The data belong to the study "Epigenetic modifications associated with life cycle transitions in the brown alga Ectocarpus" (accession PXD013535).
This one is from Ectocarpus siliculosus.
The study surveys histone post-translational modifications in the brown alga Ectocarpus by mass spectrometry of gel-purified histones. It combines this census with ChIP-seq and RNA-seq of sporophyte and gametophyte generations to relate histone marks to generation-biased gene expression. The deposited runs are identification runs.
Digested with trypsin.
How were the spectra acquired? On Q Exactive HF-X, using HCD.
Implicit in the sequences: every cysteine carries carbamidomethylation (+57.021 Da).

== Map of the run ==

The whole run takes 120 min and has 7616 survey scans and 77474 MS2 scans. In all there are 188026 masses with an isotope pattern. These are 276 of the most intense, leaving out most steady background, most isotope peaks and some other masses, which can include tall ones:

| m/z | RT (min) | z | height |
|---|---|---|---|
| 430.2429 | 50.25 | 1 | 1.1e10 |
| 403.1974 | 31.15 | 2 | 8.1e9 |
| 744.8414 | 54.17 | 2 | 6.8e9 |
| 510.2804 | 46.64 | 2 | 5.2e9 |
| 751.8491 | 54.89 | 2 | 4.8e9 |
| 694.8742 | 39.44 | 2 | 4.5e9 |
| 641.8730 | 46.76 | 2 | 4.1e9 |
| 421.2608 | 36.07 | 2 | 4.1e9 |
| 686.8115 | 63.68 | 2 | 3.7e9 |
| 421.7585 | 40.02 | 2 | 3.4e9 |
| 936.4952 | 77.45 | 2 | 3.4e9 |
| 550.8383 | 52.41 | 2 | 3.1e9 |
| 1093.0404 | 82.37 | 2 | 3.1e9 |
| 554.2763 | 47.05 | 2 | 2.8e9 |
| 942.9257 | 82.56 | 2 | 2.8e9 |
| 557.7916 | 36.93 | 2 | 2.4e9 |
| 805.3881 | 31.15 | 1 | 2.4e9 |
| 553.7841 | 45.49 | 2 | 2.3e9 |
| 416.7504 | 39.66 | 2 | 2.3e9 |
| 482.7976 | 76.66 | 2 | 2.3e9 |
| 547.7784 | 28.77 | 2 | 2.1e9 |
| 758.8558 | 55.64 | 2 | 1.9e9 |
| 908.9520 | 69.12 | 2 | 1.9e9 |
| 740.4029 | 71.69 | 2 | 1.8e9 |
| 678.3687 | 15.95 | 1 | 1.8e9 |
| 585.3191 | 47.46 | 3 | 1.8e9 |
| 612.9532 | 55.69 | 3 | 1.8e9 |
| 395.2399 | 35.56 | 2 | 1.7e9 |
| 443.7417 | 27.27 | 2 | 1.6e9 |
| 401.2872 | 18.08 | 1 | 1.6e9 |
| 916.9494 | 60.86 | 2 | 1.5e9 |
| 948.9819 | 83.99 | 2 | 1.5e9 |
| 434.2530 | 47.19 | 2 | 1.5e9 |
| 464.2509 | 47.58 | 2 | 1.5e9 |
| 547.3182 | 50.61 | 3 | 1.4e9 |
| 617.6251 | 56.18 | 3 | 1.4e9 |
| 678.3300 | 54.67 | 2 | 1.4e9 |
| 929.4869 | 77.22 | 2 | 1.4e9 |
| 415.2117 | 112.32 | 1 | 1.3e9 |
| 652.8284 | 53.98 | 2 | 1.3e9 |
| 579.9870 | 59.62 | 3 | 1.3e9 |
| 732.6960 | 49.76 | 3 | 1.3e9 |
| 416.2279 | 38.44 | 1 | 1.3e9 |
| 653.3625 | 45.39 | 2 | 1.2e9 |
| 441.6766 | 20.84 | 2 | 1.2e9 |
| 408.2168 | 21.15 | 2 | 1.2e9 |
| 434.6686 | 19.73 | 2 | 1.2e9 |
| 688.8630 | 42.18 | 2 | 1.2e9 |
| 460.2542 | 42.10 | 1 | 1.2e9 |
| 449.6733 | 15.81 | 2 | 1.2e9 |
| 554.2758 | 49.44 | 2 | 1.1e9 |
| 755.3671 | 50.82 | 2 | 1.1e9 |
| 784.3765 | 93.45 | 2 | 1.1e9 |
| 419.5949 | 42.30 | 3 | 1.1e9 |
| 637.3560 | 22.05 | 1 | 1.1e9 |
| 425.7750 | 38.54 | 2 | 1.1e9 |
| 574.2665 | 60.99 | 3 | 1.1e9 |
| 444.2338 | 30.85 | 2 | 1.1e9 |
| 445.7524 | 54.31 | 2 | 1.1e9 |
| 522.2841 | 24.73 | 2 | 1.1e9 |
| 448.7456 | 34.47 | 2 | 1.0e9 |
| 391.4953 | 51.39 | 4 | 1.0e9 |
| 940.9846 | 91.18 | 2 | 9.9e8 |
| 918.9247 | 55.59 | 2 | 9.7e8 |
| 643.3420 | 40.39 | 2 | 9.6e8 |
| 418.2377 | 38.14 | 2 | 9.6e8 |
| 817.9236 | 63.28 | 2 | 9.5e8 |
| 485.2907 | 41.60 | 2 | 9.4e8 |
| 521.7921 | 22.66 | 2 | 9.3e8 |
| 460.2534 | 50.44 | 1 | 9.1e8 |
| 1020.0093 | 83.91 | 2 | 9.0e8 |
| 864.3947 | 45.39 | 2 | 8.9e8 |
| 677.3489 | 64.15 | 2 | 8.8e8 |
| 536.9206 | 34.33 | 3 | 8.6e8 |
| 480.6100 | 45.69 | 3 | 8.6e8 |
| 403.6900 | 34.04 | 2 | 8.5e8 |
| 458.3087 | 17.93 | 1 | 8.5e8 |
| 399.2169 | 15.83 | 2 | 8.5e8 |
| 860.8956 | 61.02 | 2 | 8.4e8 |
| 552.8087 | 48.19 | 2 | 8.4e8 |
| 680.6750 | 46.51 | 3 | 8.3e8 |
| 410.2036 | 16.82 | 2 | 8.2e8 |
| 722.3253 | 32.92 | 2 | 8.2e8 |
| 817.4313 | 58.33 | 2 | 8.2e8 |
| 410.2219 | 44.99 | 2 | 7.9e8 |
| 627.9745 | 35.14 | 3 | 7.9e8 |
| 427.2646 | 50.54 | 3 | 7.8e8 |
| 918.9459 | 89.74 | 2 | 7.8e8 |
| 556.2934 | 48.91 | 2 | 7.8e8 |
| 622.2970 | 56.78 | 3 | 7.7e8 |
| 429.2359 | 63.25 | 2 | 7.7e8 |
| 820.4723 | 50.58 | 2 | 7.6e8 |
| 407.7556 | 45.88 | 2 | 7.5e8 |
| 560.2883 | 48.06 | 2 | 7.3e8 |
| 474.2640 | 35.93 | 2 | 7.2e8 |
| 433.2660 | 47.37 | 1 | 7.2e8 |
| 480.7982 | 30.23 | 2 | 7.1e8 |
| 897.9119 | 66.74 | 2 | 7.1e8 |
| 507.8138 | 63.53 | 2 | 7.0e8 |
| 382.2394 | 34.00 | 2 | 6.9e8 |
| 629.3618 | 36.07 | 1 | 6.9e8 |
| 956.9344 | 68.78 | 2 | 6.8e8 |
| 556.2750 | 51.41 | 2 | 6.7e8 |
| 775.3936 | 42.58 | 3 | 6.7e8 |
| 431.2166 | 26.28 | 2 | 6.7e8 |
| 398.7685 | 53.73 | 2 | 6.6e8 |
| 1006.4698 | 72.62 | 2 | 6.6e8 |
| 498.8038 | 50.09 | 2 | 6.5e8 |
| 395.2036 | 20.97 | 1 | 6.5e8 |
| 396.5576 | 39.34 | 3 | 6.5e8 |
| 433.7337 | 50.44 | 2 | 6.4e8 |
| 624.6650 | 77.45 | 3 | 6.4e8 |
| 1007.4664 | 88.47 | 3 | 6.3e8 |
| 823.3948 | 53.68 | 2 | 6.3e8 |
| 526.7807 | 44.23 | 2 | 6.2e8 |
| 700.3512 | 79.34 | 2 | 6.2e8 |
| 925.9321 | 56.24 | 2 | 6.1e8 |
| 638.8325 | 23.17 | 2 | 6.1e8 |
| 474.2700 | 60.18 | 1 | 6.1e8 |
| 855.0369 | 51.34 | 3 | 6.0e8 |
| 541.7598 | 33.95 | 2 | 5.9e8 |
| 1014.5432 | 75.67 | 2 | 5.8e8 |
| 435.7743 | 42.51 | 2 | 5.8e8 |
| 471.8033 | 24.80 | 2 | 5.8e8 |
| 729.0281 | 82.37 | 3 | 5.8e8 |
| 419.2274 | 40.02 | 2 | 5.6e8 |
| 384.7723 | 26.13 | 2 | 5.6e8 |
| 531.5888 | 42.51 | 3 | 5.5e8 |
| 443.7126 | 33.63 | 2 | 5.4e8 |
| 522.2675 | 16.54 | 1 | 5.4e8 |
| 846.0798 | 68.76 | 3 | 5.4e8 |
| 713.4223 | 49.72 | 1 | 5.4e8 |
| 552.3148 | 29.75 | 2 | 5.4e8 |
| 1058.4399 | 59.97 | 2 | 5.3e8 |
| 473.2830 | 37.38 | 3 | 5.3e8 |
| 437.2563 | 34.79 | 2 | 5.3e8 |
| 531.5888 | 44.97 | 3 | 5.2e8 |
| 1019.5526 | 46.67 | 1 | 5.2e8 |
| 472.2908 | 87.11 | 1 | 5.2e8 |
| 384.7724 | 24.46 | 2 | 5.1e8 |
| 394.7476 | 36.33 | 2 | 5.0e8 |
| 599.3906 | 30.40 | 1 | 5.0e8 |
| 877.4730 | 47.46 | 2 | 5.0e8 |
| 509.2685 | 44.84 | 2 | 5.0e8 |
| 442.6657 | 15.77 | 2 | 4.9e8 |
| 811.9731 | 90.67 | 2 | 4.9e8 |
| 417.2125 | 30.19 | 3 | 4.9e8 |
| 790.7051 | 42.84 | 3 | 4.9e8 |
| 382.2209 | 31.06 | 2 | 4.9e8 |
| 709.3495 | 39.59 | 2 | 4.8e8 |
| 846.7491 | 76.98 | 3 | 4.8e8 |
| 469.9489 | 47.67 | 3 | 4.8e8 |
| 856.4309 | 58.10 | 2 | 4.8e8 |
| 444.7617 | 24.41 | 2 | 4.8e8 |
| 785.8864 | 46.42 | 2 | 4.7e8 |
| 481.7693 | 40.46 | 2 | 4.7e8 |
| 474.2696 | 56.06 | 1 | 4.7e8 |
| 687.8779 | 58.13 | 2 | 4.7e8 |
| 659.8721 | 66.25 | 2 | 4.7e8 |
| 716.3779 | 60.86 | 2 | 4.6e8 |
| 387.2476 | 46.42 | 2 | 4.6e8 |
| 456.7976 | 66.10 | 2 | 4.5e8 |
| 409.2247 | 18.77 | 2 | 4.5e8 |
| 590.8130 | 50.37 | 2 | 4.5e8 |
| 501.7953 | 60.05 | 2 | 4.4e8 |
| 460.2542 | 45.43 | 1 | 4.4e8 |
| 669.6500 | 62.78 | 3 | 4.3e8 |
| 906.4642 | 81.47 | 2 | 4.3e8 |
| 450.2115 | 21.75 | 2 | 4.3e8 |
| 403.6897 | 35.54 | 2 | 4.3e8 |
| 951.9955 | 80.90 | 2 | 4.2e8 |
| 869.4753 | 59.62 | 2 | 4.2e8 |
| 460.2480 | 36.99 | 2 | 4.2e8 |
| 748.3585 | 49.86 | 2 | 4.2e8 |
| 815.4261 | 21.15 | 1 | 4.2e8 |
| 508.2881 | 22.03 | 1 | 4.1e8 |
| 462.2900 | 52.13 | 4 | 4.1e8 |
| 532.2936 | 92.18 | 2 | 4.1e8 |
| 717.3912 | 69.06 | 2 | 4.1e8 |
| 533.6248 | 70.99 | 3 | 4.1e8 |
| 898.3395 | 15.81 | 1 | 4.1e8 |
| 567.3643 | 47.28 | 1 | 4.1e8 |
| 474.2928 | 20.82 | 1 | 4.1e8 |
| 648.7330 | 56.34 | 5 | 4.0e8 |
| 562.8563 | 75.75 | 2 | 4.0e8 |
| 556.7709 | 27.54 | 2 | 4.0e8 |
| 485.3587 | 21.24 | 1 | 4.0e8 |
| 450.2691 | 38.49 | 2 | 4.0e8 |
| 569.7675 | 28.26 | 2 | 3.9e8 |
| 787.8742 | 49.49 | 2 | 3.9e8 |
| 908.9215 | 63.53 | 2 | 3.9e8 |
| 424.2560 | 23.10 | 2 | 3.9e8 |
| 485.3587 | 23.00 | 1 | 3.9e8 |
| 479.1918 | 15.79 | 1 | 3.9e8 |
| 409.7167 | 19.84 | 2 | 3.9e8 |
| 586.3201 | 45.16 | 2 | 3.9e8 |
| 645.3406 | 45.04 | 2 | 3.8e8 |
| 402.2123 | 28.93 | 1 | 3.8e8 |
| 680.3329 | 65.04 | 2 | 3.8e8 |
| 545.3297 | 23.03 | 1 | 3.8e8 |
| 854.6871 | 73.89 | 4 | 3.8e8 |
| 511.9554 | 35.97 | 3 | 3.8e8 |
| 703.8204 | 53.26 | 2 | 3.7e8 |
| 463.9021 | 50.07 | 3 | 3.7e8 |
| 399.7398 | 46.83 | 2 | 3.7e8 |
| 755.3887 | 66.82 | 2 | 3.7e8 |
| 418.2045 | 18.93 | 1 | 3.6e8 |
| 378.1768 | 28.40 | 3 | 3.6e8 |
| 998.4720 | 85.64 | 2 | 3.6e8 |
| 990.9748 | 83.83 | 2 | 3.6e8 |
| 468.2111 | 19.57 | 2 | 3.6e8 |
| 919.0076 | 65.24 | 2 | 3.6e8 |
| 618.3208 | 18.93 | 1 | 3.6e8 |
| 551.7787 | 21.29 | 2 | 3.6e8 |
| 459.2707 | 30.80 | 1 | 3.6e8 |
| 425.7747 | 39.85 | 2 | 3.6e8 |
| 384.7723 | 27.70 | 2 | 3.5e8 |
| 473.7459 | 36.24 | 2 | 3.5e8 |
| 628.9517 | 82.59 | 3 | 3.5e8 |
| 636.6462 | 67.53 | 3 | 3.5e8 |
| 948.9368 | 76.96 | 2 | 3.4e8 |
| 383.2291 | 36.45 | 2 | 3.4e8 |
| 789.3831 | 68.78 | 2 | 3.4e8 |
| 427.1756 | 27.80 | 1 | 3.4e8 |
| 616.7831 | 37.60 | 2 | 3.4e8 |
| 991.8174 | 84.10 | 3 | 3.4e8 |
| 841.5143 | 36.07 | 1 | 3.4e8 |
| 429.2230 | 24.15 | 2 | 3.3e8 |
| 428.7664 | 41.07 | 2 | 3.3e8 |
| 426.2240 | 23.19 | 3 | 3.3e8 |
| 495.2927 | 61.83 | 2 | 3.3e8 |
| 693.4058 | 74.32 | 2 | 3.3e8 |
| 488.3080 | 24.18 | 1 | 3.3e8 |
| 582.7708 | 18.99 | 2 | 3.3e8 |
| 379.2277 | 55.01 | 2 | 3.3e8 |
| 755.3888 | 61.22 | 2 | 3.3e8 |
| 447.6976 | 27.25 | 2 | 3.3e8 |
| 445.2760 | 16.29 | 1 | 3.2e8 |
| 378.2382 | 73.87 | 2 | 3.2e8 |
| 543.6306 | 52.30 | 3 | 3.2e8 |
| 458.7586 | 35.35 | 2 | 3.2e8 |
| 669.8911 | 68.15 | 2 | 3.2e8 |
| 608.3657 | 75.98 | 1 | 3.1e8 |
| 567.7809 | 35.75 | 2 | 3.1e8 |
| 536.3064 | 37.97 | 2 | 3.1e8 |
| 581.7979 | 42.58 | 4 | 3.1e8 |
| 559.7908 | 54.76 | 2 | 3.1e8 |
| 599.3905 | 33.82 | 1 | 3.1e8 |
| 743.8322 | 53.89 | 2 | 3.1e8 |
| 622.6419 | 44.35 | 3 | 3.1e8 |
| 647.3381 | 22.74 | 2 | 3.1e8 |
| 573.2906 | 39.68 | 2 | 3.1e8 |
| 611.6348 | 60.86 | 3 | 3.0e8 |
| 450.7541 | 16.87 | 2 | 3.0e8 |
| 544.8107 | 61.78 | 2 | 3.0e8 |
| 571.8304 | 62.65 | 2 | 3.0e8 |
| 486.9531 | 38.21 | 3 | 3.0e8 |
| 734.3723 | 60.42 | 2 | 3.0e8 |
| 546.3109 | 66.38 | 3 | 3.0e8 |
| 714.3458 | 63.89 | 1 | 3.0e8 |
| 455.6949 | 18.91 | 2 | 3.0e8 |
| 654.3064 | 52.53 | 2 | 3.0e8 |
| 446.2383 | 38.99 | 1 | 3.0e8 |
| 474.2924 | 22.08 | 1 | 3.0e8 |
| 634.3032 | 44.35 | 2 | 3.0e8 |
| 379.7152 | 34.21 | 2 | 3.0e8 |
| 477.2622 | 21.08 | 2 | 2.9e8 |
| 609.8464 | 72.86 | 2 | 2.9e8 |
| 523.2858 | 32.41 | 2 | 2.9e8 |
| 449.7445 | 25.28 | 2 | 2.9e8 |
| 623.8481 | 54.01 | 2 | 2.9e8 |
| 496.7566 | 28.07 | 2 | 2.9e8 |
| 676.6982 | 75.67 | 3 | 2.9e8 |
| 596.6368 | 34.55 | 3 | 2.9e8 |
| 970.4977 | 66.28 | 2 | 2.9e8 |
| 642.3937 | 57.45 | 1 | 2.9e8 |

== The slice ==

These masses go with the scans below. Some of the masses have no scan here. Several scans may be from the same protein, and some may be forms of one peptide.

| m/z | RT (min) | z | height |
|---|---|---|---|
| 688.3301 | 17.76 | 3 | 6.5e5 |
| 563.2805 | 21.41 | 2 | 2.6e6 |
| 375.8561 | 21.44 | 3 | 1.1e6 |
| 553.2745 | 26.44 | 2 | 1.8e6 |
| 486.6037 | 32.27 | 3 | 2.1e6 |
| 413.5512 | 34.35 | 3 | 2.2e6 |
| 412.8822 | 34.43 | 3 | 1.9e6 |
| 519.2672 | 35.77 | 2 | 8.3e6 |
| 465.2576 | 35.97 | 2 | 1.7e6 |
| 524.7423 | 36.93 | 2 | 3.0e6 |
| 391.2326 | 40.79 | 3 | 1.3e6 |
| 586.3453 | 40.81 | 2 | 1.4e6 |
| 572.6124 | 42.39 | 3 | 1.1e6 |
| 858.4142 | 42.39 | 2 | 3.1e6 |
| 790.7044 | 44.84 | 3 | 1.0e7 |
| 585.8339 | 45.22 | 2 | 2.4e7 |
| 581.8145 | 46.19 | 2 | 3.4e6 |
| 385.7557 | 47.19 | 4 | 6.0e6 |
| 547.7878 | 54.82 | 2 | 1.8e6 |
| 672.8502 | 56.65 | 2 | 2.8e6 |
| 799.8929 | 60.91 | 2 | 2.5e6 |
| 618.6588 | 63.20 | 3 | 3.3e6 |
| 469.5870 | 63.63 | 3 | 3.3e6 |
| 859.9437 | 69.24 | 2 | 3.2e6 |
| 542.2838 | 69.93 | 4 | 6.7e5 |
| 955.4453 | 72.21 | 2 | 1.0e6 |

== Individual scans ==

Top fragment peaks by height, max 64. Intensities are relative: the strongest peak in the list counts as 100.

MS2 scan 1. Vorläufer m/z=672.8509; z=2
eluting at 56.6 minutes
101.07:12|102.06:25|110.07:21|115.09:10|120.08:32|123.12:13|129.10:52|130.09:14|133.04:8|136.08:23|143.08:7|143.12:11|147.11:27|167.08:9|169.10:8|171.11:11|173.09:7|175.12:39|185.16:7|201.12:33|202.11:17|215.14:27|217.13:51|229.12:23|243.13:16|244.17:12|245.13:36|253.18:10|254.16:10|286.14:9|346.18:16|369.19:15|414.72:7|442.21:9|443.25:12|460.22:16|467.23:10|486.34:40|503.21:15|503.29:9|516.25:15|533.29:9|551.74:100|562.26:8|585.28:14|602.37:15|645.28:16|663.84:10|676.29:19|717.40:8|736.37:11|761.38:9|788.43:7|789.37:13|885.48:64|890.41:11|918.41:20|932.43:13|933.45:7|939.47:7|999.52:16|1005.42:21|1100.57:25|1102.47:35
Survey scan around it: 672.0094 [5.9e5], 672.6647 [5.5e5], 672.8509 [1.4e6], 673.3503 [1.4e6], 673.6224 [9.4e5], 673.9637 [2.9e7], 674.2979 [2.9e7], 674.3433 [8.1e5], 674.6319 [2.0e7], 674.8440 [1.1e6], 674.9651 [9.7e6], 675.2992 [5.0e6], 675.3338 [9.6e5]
Peak labels: 120.08 -> Imm-F; 175.12 -> y1; 217.13 -> a2; 245.13 -> b2; 286.14 -> ADV internal; 346.18 -> b3; 442.21 -> b4-H2O; 443.25 -> y9^2; 460.22 -> b4; 503.29 -> y5; 602.37 -> y6; 663.84 -> p-H2O^2; 717.40 -> y7; 788.43 -> y8; 885.48 -> y9; 999.52 -> y10; 1100.57 -> y11
Rank 1: PFTNPADVAASVR [near certain]

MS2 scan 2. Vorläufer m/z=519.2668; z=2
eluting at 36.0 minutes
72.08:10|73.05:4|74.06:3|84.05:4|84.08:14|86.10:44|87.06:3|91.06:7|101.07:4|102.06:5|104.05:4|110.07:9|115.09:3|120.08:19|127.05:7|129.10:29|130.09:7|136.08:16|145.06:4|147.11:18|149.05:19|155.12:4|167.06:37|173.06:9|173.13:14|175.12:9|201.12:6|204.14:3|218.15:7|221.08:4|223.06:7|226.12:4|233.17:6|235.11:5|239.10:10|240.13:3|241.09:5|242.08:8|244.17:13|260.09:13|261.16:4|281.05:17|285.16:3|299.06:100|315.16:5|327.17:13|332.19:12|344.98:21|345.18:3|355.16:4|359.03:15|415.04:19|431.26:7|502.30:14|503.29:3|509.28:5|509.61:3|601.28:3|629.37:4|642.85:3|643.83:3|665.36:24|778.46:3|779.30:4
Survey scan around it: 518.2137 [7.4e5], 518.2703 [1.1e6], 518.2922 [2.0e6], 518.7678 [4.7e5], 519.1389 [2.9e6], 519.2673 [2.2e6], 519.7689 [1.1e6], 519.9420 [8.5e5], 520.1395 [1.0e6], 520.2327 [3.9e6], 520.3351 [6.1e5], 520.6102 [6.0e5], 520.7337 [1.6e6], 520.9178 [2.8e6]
Peak labels: -
Rank 1: no peptide assigned

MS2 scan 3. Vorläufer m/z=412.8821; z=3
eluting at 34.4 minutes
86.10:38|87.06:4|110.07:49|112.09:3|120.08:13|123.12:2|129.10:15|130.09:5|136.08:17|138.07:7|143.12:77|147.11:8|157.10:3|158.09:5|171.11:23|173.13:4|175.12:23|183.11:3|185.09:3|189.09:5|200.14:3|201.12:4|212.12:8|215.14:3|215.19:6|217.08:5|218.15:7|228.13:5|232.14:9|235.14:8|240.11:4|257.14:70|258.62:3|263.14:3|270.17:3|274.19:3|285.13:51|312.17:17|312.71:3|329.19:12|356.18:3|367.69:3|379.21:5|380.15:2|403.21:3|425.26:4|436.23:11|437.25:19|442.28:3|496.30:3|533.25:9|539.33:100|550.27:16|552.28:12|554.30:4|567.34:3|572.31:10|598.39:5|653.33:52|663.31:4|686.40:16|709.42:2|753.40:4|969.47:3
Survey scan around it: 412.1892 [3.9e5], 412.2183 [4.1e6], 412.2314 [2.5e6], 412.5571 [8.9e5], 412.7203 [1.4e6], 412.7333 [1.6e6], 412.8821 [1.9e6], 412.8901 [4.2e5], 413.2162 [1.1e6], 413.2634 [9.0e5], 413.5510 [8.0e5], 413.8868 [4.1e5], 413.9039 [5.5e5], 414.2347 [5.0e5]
Peak labels: 86.10 -> Imm-L/I; 110.07 -> Imm-H; 112.09 -> Imm-R-NH3; 143.12 -> a2; 158.09 -> y1-NH3; 171.11 -> b2; 175.12 -> y1; 356.18 -> y10^3; 425.26 -> y3; 496.30 -> y4; 567.34 -> y5; 753.40 -> y7; 969.47 -> y9
Rank 1: GLPSEGEAALHR [near certain]
Apparently also in the isolation window: HFPLPGR (2+, m/z 412.23): 232.14 -> y2; 285.13 -> b2; 329.19 -> y3; 442.28 -> y4; 539.33 -> y5; 686.40 -> y6

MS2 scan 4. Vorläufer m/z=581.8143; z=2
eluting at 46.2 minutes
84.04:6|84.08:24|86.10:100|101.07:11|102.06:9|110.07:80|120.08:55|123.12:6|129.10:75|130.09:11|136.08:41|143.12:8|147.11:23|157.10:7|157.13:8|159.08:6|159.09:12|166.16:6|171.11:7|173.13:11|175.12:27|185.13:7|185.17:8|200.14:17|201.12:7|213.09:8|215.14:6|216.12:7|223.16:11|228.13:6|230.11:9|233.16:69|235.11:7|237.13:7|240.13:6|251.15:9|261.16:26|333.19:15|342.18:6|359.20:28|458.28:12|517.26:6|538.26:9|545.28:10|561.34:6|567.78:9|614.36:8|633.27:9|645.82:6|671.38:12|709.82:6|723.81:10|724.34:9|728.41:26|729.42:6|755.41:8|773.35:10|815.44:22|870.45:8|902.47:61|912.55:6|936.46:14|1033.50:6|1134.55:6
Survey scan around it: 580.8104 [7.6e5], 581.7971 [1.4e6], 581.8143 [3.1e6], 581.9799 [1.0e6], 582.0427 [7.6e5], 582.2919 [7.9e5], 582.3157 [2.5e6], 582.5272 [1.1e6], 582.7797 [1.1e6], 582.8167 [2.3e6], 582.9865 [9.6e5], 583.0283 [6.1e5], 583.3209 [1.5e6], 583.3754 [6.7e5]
Peak labels: 86.10 -> Imm-L/I; 120.08 -> Imm-F; 129.10 -> GV-CO internal; 157.10 -> GV internal; 175.12 -> y1; 233.16 -> a2; 235.11 -> FS internal; 261.16 -> b2; 342.18 -> y3-NH3; 359.20 -> y3; 458.28 -> y4; 614.36 -> y6; 671.38 -> y7; 728.41 -> y8; 815.44 -> y9; 902.47 -> y10
Rank 1: LFSSGGGVVPSR [near certain]

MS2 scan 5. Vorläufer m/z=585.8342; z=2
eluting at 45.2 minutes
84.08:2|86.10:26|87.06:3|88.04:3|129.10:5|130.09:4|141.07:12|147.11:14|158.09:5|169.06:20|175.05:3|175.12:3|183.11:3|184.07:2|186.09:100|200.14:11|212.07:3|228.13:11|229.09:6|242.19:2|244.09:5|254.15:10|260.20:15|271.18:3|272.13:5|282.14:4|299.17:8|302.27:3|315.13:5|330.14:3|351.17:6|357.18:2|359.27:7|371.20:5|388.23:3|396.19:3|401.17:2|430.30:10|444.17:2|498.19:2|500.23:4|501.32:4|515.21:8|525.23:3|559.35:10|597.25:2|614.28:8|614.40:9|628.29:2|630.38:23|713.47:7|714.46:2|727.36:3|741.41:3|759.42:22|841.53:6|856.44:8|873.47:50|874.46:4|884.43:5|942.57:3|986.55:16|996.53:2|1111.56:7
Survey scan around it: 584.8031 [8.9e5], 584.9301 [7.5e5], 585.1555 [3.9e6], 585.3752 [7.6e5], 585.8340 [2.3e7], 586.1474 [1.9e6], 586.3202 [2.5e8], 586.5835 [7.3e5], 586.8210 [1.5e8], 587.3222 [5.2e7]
Peak labels: 86.10 -> Imm-L/I; 87.06 -> a1; 158.09 -> y1-NH3; 175.12 -> y1; 212.07 -> b2-NH3; 229.09 -> b2; 388.23 -> y3; 501.32 -> y4; 614.40 -> y5; 713.47 -> y6; 841.53 -> y7; 942.57 -> y8
Rank 1: NNTQVLINVR [near certain]
Apparently also in the isolation window: ANINEAEAVIK (2+, m/z 586.32): 147.11 -> y1; 186.09 -> b2; 260.20 -> y2; 299.17 -> b3; 359.27 -> y3; 430.30 -> y4; 559.35 -> y5; 630.38 -> y6; 759.42 -> y7; 873.47 -> y8; 986.55 -> y9

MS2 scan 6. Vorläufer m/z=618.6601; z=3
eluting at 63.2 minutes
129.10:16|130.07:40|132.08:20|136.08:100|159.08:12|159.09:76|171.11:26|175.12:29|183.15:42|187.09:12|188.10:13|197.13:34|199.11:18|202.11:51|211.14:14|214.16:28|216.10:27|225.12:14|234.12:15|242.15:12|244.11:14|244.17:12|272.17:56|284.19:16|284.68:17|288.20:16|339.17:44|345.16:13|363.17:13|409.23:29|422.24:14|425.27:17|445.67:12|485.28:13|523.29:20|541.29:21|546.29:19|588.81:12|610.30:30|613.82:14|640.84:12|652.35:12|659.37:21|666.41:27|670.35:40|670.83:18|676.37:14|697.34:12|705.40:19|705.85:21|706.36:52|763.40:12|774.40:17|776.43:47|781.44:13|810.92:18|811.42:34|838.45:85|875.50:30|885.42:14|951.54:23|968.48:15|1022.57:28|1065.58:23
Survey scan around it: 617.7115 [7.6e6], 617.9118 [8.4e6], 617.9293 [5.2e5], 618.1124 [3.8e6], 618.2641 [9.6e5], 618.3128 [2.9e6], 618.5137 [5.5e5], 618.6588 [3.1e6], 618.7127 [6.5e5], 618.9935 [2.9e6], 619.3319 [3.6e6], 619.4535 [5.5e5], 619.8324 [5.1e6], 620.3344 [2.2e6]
Peak labels: 175.12 -> y1; 214.16 -> a2; 225.12 -> b2-NH3; 242.15 -> b2; 288.20 -> y2; 339.17 -> b3-NH3; 425.27 -> y3; 588.81 -> y10-NH3^2; 640.84 -> y11^2; 666.41 -> y5; 838.45 -> y7; 885.42 -> b8-H2O; 951.54 -> y8; 1065.58 -> y9
Rank 1: QLNFASQNLGDLQHLR [near certain]
Apparently also in the isolation window: TPPAGVFYQGWSATPIANGSLGHDIHHPR (5+, m/z 617.51): 199.11 -> b2; 272.17 -> y2; 409.23 -> y3; 523.29 -> b6; 546.29 -> y4; 659.37 -> y5; 670.35 -> b7; 774.40 -> y6; 968.48 -> y8

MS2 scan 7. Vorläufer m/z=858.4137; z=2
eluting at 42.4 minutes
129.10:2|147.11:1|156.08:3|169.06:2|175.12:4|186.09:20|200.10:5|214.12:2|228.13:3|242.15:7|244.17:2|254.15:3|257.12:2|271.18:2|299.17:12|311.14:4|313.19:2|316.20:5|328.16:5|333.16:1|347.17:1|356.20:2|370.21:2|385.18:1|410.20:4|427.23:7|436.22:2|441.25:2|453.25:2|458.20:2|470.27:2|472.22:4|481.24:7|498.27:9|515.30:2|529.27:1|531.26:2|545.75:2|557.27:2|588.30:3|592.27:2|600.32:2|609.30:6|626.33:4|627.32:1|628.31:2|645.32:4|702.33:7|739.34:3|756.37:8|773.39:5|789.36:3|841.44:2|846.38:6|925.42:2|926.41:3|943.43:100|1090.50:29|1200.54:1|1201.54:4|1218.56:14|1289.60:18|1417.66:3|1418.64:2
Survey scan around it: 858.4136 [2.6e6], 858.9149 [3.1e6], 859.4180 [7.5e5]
Peak labels: 169.06 -> b2-NH3; 175.12 -> y1; 186.09 -> b2; 200.10 -> QA internal; 228.13 -> NL internal; 242.15 -> LQ internal; 271.18 -> a3; 299.17 -> b3; 313.19 -> LQA internal; 328.16 -> QAQ internal; 347.17 -> AQF internal; 356.20 -> NLQ internal; 410.20 -> b4-NH3; 427.23 -> b4; 441.25 -> LQAQ internal; 470.27 -> a5; 472.22 -> y13^2; 481.24 -> b5-NH3; 498.27 -> b5; 531.26 -> y7; 545.75 -> y14^2; 609.30 -> b6-NH3; 626.33 -> b6; 702.33 -> y10; 756.37 -> b7-NH3; 773.39 -> b7; 789.36 -> y11; 846.38 -> y12; 925.42 -> y13-H2O; 926.41 -> y13-NH3; 943.43 -> y13; 1090.50 -> y14; 1201.54 -> y15-NH3; 1218.56 -> y15; 1289.60 -> y16; 1417.66 -> y17
Rank 1: ANLQAQFPGSGGGGGGGGAR [near certain]

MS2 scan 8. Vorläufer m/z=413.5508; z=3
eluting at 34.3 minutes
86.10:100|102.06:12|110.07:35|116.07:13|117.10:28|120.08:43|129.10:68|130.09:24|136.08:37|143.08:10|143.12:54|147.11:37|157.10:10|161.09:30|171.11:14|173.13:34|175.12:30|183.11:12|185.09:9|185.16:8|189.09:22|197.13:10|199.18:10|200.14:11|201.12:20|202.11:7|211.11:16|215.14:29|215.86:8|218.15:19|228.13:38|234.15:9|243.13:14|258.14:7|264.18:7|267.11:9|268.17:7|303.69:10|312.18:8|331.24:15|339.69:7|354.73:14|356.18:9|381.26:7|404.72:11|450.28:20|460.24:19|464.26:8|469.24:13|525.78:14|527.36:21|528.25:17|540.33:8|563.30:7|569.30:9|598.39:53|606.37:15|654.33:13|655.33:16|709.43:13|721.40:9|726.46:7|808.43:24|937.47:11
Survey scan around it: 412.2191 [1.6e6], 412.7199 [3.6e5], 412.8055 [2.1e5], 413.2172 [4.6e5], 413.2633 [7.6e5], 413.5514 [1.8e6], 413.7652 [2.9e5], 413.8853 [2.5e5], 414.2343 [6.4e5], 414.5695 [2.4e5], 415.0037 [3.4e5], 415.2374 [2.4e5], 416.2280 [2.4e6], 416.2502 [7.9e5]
Peak labels: -
Rank 1: no reliable match

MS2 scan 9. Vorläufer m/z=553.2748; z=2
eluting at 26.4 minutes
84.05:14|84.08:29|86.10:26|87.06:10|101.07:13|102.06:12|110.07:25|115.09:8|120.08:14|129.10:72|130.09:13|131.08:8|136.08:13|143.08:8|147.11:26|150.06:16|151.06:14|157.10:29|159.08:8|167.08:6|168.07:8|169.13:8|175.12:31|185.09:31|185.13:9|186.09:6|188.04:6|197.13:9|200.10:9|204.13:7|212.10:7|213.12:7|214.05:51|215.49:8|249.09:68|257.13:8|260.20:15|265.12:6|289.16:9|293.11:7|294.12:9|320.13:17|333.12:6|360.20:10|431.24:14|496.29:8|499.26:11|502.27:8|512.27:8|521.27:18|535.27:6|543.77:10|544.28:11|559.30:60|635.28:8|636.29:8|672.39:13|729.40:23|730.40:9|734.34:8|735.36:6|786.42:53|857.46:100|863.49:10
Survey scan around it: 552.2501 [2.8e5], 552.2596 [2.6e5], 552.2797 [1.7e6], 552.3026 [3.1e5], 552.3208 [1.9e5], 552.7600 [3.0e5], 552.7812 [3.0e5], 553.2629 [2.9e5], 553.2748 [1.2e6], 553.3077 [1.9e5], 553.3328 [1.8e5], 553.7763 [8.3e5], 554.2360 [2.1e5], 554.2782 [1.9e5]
Peak labels: 86.10 -> Imm-L/I; 175.12 -> y1; 185.09 -> b2-CH4SO; 186.09 -> AGG internal; 200.10 -> GAA internal; 249.09 -> b2; 257.13 -> AAGG internal; 289.16 -> y3; 320.13 -> b3; 333.12 -> M[Oxidation]AGG internal; 360.20 -> y4; 431.24 -> y5; 502.27 -> y6; 521.27 -> p-CH4SO^2; 544.28 -> p-H2O^2; 559.30 -> y7; 672.39 -> y8; 729.40 -> y9; 786.42 -> y10; 857.46 -> y11
Rank 1: TM[Oxidation]AGGLGAAAGGR [near certain]

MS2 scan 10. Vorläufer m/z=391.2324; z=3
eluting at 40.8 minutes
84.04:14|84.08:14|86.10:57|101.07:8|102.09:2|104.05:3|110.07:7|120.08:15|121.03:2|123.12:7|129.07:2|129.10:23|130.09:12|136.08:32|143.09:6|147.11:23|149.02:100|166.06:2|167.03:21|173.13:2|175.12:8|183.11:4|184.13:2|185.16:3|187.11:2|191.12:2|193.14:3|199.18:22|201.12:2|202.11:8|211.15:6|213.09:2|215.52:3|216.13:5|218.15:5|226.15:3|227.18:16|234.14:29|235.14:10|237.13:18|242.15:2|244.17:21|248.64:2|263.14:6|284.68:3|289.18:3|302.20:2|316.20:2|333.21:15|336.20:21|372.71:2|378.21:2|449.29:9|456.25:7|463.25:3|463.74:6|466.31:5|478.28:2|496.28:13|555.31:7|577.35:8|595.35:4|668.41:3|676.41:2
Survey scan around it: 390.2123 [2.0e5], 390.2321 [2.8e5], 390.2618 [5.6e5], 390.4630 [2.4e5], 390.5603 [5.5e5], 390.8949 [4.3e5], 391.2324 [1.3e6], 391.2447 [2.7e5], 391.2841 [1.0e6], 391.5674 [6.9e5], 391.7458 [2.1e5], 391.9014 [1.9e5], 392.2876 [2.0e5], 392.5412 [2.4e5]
Peak labels: 84.04 -> Imm-Q-NH3; 84.08 -> Imm-K-NH3; 86.10 -> Imm-L/I; 101.07 -> Imm-Q; 110.07 -> Imm-H; 129.10 -> y1-H2O; 130.09 -> y1-NH3; 136.08 -> Imm-Y; 147.11 -> y1; 216.13 -> y2-H2O; 234.14 -> y2; 237.13 -> b2; 248.64 -> y4^2; 289.18 -> b5^2; 333.21 -> y3; 336.20 -> b3; 449.29 -> b4; 478.28 -> HVLQ internal; 496.28 -> y4; 577.35 -> b5; 595.35 -> y5; 676.41 -> b6
Rank 1: VHVLQVYVSK [near certain]

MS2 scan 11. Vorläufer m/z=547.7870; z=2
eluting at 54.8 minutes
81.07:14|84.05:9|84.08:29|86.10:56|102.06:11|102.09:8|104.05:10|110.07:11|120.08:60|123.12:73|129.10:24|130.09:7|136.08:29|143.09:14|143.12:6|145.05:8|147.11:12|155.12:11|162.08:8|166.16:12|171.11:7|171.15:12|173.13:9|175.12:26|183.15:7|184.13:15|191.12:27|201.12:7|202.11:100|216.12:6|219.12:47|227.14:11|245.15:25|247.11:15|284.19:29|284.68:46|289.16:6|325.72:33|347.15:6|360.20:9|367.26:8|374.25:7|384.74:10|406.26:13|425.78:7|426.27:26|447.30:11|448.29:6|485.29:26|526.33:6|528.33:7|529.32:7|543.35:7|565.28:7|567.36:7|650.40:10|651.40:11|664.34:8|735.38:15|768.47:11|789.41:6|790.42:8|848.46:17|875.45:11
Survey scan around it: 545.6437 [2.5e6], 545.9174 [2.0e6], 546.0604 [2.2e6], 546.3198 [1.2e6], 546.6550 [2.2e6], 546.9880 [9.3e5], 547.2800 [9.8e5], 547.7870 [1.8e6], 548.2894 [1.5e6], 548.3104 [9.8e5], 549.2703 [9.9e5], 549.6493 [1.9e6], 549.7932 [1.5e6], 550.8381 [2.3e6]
Peak labels: 84.05 -> Imm-E-H2O; 86.10 -> Imm-L/I; 102.06 -> Imm-E; 104.05 -> Imm-M; 120.08 -> Imm-F; 175.12 -> y1; 219.12 -> a2; 247.11 -> b2; 289.16 -> y2; 360.20 -> b3; 565.28 -> y4; 664.34 -> y5; 735.38 -> y6; 848.46 -> y7
Rank 1: M[Oxidation]VLAVFENR [near certain]

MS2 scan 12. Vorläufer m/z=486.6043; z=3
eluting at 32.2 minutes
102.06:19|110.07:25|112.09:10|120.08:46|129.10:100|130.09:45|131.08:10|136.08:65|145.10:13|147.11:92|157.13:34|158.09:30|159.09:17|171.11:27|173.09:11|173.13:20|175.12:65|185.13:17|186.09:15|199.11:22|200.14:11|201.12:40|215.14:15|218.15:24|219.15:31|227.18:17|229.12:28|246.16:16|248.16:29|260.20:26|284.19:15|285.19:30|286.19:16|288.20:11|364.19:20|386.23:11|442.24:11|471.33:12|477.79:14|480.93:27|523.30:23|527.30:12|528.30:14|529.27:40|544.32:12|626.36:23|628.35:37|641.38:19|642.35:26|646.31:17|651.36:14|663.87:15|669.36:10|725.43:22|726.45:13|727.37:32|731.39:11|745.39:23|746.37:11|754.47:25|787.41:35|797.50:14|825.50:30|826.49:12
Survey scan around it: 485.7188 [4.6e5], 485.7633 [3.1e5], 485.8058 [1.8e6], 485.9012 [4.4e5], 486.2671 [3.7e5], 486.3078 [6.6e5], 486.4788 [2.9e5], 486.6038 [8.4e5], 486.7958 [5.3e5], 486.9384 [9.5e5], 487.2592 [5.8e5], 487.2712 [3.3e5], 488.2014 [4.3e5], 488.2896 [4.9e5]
Peak labels: 102.06 -> Imm-E; 112.09 -> Imm-R-NH3; 120.08 -> Imm-F; 158.09 -> a2; 175.12 -> y1; 186.09 -> b2; 480.93 -> p-NH3^3; 523.30 -> y8^2; 628.35 -> y10-NH3^2; 642.35 -> b11^2; 663.87 -> y11-NH3^2
Rank 1: NAARPLRVEFER [very likely]

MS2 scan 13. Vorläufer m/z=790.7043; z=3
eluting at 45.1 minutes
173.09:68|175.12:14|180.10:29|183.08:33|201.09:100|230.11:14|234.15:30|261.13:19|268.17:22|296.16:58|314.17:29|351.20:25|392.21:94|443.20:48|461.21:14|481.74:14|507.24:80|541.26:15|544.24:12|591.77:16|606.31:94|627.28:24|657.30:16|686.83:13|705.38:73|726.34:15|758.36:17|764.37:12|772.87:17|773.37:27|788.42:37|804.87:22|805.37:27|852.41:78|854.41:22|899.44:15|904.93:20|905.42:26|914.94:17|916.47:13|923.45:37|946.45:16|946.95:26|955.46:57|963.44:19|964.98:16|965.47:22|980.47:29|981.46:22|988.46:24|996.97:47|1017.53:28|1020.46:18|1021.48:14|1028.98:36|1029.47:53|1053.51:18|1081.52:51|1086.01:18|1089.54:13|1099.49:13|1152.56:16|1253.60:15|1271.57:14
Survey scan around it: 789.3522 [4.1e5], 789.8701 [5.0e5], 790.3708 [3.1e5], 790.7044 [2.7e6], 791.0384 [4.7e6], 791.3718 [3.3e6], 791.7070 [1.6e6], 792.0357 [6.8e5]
Peak labels: -
Rank 1: no reliable match

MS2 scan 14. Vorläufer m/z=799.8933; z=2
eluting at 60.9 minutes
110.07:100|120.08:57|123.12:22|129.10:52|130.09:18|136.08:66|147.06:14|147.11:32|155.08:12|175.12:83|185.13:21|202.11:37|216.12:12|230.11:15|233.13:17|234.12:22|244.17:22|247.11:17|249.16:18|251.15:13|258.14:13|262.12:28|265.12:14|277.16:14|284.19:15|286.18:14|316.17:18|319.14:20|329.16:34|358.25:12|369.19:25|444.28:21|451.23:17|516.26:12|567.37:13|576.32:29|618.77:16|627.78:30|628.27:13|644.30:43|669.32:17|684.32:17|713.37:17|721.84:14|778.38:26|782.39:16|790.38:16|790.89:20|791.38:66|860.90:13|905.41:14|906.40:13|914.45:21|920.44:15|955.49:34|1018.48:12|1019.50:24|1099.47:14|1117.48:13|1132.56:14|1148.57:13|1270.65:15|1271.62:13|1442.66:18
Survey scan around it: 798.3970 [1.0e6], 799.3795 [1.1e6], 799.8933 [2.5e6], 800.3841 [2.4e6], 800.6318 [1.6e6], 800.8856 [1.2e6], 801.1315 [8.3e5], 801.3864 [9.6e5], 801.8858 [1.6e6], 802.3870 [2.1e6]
Peak labels: 120.08 -> Imm-F; 136.08 -> Imm-Y; 175.12 -> y1; 329.16 -> b3; 451.23 -> y3; 644.30 -> b6; 684.32 -> y11-H2O^2; 721.84 -> y12^2; 790.89 -> p-H2O^2; 791.38 -> p-NH3^2; 920.44 -> b8; 955.49 -> y7; 1019.50 -> b9; 1148.57 -> b10; 1270.65 -> y10; 1442.66 -> y12
Rank 1: RGDTVDYIVEFER [near certain]

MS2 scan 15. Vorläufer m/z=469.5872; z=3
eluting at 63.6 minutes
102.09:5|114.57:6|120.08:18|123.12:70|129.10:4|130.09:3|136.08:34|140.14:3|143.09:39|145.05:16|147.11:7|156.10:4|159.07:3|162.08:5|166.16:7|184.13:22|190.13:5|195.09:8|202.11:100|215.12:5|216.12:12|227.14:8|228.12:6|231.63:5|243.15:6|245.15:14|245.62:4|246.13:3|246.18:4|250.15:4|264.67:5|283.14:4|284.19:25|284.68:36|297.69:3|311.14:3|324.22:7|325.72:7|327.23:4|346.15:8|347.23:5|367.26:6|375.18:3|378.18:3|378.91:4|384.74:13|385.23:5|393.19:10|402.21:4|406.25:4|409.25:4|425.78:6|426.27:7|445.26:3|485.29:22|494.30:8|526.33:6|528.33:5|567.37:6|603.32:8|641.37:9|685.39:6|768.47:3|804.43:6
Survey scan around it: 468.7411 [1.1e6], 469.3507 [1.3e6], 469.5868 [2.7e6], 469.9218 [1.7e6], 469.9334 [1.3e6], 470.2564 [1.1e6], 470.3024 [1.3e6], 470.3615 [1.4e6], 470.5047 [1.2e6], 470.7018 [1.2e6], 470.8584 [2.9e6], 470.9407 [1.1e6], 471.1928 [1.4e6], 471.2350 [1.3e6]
Peak labels: 120.08 -> Imm-F; 129.10 -> y1-H2O; 130.09 -> y1-NH3; 136.08 -> Imm-Y; 147.11 -> y1; 195.09 -> b2; 245.62 -> b5^2; 347.23 -> y3; 375.18 -> b4-H2O; 393.19 -> b4; 494.30 -> y4; 603.32 -> b6; 641.37 -> y5; 804.43 -> y6
Rank 1: GHPTPLYFFTVK [near certain]

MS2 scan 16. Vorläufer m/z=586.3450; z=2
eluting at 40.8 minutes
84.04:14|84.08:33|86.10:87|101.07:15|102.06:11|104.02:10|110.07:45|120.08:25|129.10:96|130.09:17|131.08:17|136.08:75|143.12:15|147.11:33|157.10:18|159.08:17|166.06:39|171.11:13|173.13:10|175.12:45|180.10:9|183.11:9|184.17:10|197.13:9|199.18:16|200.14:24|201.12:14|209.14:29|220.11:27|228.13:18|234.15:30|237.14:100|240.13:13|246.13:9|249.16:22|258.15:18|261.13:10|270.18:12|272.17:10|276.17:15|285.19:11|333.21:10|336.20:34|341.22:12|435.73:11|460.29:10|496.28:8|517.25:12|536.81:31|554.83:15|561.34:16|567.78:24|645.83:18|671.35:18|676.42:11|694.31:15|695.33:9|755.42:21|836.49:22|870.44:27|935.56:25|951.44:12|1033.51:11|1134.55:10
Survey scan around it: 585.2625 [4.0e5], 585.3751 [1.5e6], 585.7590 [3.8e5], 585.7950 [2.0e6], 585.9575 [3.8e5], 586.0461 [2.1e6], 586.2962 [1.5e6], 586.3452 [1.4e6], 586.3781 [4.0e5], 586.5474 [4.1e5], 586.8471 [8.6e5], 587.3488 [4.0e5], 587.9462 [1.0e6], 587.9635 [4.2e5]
Same neutral mass as scan 10, in a different charge state and at about the same time. Shared peaks include scan 10's b2, b3, b6, y1, y2, y3 and y4.
Peak labels: 84.04 -> Imm-Q-NH3; 84.08 -> Imm-K-NH3; 86.10 -> Imm-L/I; 101.07 -> Imm-Q; 110.07 -> Imm-H; 129.10 -> y1-H2O; 130.09 -> y1-NH3; 136.08 -> Imm-Y; 147.11 -> y1; 209.14 -> a2; 234.15 -> y2; 237.14 -> b2; 333.21 -> y3; 336.20 -> b3; 341.22 -> VLQ internal; 496.28 -> y4; 536.81 -> y9^2; 676.42 -> b6; 836.49 -> y7; 935.56 -> y8
Rank 1: VHVLQVYVSK [near certain]

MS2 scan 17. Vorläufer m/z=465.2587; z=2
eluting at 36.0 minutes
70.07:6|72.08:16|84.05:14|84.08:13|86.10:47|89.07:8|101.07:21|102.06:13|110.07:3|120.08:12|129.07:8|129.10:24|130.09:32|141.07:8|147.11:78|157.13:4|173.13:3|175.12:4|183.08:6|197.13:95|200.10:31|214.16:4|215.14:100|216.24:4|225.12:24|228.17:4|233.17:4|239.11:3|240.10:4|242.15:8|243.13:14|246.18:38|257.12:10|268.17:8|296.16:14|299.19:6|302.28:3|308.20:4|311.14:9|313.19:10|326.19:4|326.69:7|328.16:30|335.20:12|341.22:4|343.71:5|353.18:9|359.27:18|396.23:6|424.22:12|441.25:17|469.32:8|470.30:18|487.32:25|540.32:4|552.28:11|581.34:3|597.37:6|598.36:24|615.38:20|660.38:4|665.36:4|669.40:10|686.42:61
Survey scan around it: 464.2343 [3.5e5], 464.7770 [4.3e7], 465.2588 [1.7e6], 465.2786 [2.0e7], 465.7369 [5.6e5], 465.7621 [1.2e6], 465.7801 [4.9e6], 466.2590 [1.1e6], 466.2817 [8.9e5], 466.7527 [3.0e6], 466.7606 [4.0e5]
Peak labels: -
Rank 1: no confident match

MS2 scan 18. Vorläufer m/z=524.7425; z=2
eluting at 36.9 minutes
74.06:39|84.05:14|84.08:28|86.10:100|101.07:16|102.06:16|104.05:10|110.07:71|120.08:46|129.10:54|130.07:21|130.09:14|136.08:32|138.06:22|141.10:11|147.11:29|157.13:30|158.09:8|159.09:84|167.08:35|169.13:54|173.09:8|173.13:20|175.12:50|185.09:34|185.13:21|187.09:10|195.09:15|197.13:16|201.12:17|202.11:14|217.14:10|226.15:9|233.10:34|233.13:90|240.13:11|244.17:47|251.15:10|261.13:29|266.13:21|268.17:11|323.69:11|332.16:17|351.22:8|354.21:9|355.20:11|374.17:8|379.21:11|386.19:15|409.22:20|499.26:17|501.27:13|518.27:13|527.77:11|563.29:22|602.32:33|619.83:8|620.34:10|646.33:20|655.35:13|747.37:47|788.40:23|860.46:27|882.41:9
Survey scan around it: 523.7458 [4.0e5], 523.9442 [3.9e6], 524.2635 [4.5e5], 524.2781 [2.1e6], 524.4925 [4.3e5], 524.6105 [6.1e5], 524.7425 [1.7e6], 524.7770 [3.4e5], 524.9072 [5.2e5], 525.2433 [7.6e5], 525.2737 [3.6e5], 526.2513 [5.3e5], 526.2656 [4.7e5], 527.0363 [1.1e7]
Peak labels: 74.06 -> Imm-T; 84.05 -> Imm-E-H2O; 84.08 -> Imm-K-NH3; 101.07 -> Imm-Q; 102.06 -> a1; 104.05 -> Imm-M; 129.10 -> y1-H2O; 130.09 -> y1-NH3; 147.11 -> y1; 159.09 -> Imm-W; 226.15 -> y2-H2O; 233.10 -> a2; 244.17 -> y2; 354.21 -> y3-H2O; 355.20 -> y3-NH3; 386.19 -> y6-NH3^2; 501.27 -> y4; 602.32 -> y5; 788.40 -> y6
Rank 1: EMWTEQPK [near certain]

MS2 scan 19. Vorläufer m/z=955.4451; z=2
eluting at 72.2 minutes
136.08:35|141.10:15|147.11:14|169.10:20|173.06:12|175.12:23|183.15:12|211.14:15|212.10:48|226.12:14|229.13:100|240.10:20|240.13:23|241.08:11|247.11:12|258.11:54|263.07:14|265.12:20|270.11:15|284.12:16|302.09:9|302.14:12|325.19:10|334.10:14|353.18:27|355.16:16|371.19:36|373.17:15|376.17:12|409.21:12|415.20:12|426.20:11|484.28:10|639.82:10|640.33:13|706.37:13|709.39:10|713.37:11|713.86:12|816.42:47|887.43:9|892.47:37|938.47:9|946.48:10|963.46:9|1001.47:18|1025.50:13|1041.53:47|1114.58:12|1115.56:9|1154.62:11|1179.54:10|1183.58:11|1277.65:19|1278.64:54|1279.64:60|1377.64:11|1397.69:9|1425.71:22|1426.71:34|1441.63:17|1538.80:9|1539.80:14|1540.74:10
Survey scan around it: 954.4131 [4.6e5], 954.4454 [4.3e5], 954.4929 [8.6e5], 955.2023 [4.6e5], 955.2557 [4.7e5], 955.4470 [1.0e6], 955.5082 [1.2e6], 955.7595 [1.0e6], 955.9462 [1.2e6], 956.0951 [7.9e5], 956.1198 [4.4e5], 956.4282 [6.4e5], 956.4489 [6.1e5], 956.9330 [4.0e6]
Peak labels: -
Rank 1: no reliable match

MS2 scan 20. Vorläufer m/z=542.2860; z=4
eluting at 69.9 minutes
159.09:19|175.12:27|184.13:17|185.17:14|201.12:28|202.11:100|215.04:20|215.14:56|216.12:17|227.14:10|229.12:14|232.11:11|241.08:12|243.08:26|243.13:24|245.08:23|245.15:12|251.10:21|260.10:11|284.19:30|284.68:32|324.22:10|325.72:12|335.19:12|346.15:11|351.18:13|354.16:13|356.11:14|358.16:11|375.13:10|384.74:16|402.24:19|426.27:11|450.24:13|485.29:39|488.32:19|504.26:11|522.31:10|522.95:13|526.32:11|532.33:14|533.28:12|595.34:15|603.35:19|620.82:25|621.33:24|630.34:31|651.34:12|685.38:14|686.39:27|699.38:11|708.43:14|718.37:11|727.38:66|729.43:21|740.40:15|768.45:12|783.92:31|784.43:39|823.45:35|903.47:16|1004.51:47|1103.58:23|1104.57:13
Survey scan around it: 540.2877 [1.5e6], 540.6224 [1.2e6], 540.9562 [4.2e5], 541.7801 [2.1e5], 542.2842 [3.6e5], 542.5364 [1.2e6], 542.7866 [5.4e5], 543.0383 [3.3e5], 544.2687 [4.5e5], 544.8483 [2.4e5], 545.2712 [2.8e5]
Peak labels: 175.12 -> y1; 215.14 -> a2; 243.13 -> b2; 351.18 -> GGVH internal; 354.16 -> b3-H2O; 358.16 -> EDL internal; 488.32 -> y4; 522.95 -> y14^3; 603.35 -> y5; 620.82 -> y10^2; 718.37 -> y13-H2O^2; 727.38 -> y13^2; 740.40 -> y6; 783.92 -> y14^2; 784.43 -> y14^2+i; 903.47 -> y7; 1004.51 -> y8; 1103.58 -> y9
Rank 1: LEEDLLGGVHVTYHDLSLR [near certain]

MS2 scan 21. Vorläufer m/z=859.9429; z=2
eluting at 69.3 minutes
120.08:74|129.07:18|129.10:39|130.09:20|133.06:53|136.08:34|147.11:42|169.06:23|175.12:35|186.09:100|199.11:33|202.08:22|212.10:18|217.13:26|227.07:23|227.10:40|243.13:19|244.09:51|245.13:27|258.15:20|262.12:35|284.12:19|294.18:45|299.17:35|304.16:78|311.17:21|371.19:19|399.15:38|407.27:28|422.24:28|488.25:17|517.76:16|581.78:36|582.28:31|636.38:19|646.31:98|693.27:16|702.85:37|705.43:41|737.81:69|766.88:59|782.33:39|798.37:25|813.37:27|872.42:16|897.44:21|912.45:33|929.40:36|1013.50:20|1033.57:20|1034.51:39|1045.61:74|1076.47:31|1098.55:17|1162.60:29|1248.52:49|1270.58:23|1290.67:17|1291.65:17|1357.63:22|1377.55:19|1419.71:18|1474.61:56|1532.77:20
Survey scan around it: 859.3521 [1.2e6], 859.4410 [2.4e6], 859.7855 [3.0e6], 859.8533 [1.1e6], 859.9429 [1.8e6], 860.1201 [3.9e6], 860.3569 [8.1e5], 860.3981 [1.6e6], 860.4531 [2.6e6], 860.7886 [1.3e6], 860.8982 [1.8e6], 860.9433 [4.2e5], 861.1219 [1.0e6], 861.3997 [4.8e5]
Peak labels: 120.08 -> Imm-F; 129.10 -> y1-H2O; 130.09 -> y1-NH3; 147.11 -> y1; 169.06 -> b2-NH3; 186.09 -> b2; 294.18 -> y2; 299.17 -> b3; 371.19 -> QLE internal; 407.27 -> y3; 705.43 -> y6; 782.33 -> b7-H2O; 1033.57 -> y9; 1162.60 -> y10; 1290.67 -> y11; 1419.71 -> y12
Rank 1: GQLEQEDNVGQILFK picked at isotope +1 [near certain]

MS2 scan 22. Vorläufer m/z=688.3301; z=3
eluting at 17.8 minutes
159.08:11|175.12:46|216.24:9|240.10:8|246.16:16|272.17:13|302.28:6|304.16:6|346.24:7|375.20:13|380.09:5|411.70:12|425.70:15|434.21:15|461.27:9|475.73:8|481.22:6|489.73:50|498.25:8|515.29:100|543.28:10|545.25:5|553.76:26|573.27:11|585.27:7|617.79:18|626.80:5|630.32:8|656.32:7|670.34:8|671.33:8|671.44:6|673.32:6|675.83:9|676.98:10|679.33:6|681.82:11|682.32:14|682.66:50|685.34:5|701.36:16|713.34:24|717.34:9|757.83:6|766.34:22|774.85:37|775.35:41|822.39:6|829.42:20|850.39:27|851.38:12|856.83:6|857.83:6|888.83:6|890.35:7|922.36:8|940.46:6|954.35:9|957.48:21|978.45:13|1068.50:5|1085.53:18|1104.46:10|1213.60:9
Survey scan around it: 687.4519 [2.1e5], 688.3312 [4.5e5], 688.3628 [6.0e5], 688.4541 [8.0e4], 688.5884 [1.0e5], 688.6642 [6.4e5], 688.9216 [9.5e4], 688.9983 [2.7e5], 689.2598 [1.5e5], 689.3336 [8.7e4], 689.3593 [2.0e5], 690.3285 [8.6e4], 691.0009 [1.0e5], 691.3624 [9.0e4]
Peak labels: 175.12 -> y1; 246.16 -> y2; 425.70 -> b8^2; 481.22 -> b9-NH3^2; 489.73 -> b9^2; 515.29 -> y5; 543.28 -> y10^2; 545.25 -> b10-NH3^2; 553.76 -> b10^2; 585.27 -> b6; 617.79 -> b11^2; 630.32 -> y6; 675.83 -> y12^2; 681.82 -> b12^2; 682.32 -> p-H2O^3; 682.66 -> p-NH3^3; 685.34 -> a7; 701.36 -> y7; 713.34 -> b7; 717.34 -> b13^2; 766.34 -> b14-NH3^2; 774.85 -> b14^2; 775.35 -> b14^2+i; 822.39 -> a8; 829.42 -> y8; 850.39 -> b8; 940.46 -> y9-NH3; 957.48 -> y9; 978.45 -> b9; 1068.50 -> y10-NH3; 1085.53 -> y10; 1213.60 -> y11
Rank 1: RGGEGQQHQQQQADPTAAR [near certain]

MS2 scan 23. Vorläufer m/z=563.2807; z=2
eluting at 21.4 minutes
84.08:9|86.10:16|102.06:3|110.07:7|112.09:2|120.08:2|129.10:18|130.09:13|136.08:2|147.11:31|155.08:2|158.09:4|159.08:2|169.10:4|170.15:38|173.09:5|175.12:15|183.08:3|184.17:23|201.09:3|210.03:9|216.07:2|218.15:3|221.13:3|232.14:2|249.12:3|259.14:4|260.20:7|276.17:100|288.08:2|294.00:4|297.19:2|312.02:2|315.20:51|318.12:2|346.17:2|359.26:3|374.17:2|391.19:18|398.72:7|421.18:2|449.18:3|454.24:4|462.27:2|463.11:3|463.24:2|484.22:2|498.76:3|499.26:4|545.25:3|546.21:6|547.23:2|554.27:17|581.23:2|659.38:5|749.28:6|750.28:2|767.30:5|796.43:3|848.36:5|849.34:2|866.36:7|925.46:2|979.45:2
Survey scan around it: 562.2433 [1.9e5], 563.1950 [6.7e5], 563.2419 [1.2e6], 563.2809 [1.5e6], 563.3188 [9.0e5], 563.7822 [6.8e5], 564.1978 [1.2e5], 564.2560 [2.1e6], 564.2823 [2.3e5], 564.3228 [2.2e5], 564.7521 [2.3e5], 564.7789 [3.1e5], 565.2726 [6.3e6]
Peak labels: 84.08 -> Imm-K-NH3; 86.10 -> Imm-L/I; 102.06 -> a1; 110.07 -> Imm-H; 129.10 -> y1-H2O; 130.09 -> y1-NH3; 147.11 -> y1; 173.09 -> a2; 183.08 -> b2-H2O; 201.09 -> b2; 260.20 -> y2; 318.12 -> b6-NH3^2; 359.26 -> y3; 398.72 -> y7^2; 449.18 -> b4-H2O; 454.24 -> y8-H2O^2; 463.24 -> y8^2; 498.76 -> y9^2; 554.27 -> p-H2O^2; 581.23 -> b5; 659.38 -> y6; 749.28 -> b7-H2O; 750.28 -> b7-NH3; 767.30 -> b7; 796.43 -> y7; 848.36 -> b8-H2O; 849.34 -> b8-NH3; 866.36 -> b8; 979.45 -> b9
Rank 1: EAEHNADVIK [near certain]

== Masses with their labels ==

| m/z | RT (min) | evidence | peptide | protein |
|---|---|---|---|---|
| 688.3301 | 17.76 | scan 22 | RGGEGQQHQQQQADPTAAR | Uncharacterized protein (D8LGP9) |
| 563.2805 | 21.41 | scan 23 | EAEHNADVIK | Uncharacterized protein (D8LGP9) |
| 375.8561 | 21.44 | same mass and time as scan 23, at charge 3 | EAEHNADVIK | Uncharacterized protein (D8LGP9) |
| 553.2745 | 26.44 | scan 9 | TM[Oxidation]AGGLGAAAGGR | Uncharacterized protein (D8LGP9) |
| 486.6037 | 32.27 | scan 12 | NAARPLRVEFER | PDZ domain-containing protein (D7FX00) |
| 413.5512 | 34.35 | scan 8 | unknown | - |
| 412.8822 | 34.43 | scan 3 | GLPSEGEAALHR | Uncharacterized protein (D8LGP9) |
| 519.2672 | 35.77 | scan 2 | unknown | - |
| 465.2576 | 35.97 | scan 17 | unknown | - |
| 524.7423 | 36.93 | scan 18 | EMWTEQPK | SmD2 |
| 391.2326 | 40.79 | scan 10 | VHVLQVYVSK | PDZ domain-containing protein (D7FX00) |
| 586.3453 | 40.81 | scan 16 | VHVLQVYVSK | PDZ domain-containing protein (D7FX00) |
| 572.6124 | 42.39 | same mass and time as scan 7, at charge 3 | ANLQAQFPGSGGGGGGGGAR | Uncharacterized protein (D8LGP9) |
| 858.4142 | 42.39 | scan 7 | ANLQAQFPGSGGGGGGGGAR | Uncharacterized protein (D8LGP9) |
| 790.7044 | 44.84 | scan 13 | unknown | - |
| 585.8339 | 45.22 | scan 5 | NNTQVLINVR | SmD2 |
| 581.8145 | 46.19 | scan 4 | LFSSGGGVVPSR | Uncharacterized protein (D8LGP9) |
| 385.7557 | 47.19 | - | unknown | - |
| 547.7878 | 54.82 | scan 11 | M[Oxidation]VLAVFENR | PDZ domain-containing protein (D7FX00) |
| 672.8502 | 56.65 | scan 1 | PFTNPADVAASVR | Uncharacterized protein (D8LGP9) |
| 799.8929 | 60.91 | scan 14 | RGDTVDYIVEFER | PDZ domain-containing protein (D7FX00) |
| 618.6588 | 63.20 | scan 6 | QLNFASQNLGDLQHLR | PDZ domain-containing protein (D7FX00) |
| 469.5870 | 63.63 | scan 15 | GHPTPLYFFTVK | PDZ domain-containing protein (D7FX00) |
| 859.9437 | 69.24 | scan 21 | GQLEQEDNVGQILFK picked at isotope +1 | PDZ domain-containing protein (D7FX00) |
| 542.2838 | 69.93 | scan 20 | LEEDLLGGVHVTYHDLSLR | Uncharacterized protein (D8LGP9) |
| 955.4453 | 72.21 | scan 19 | unknown | - |

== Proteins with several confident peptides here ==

- Scans 1, 3, 4, 7, 9, 20, 22 and 23: 8 peptides of Uncharacterized protein (Esi_0176_0004, D8LGP9). These scans cover residues 167-185, 434-445, 613-631, 706-725, 749-784 and 962-973 of its 1084 residues.
- Scans 5 and 18: 2 peptides of Small nuclear ribonucleoprotein Sm D2 (SmD2, D7FW42). These scans cover residues 6-15 and 40-47 of its 82 residues.
- Scans 6, 10, 11, 12, 14, 15, 16 and 21: 7 peptides of PDZ domain-containing protein (Esi_0032_0004, D7FX00). These scans cover residues 242-254, 323-349, 375-384, 390-398, 425-436 and 444-459 of its 468 residues.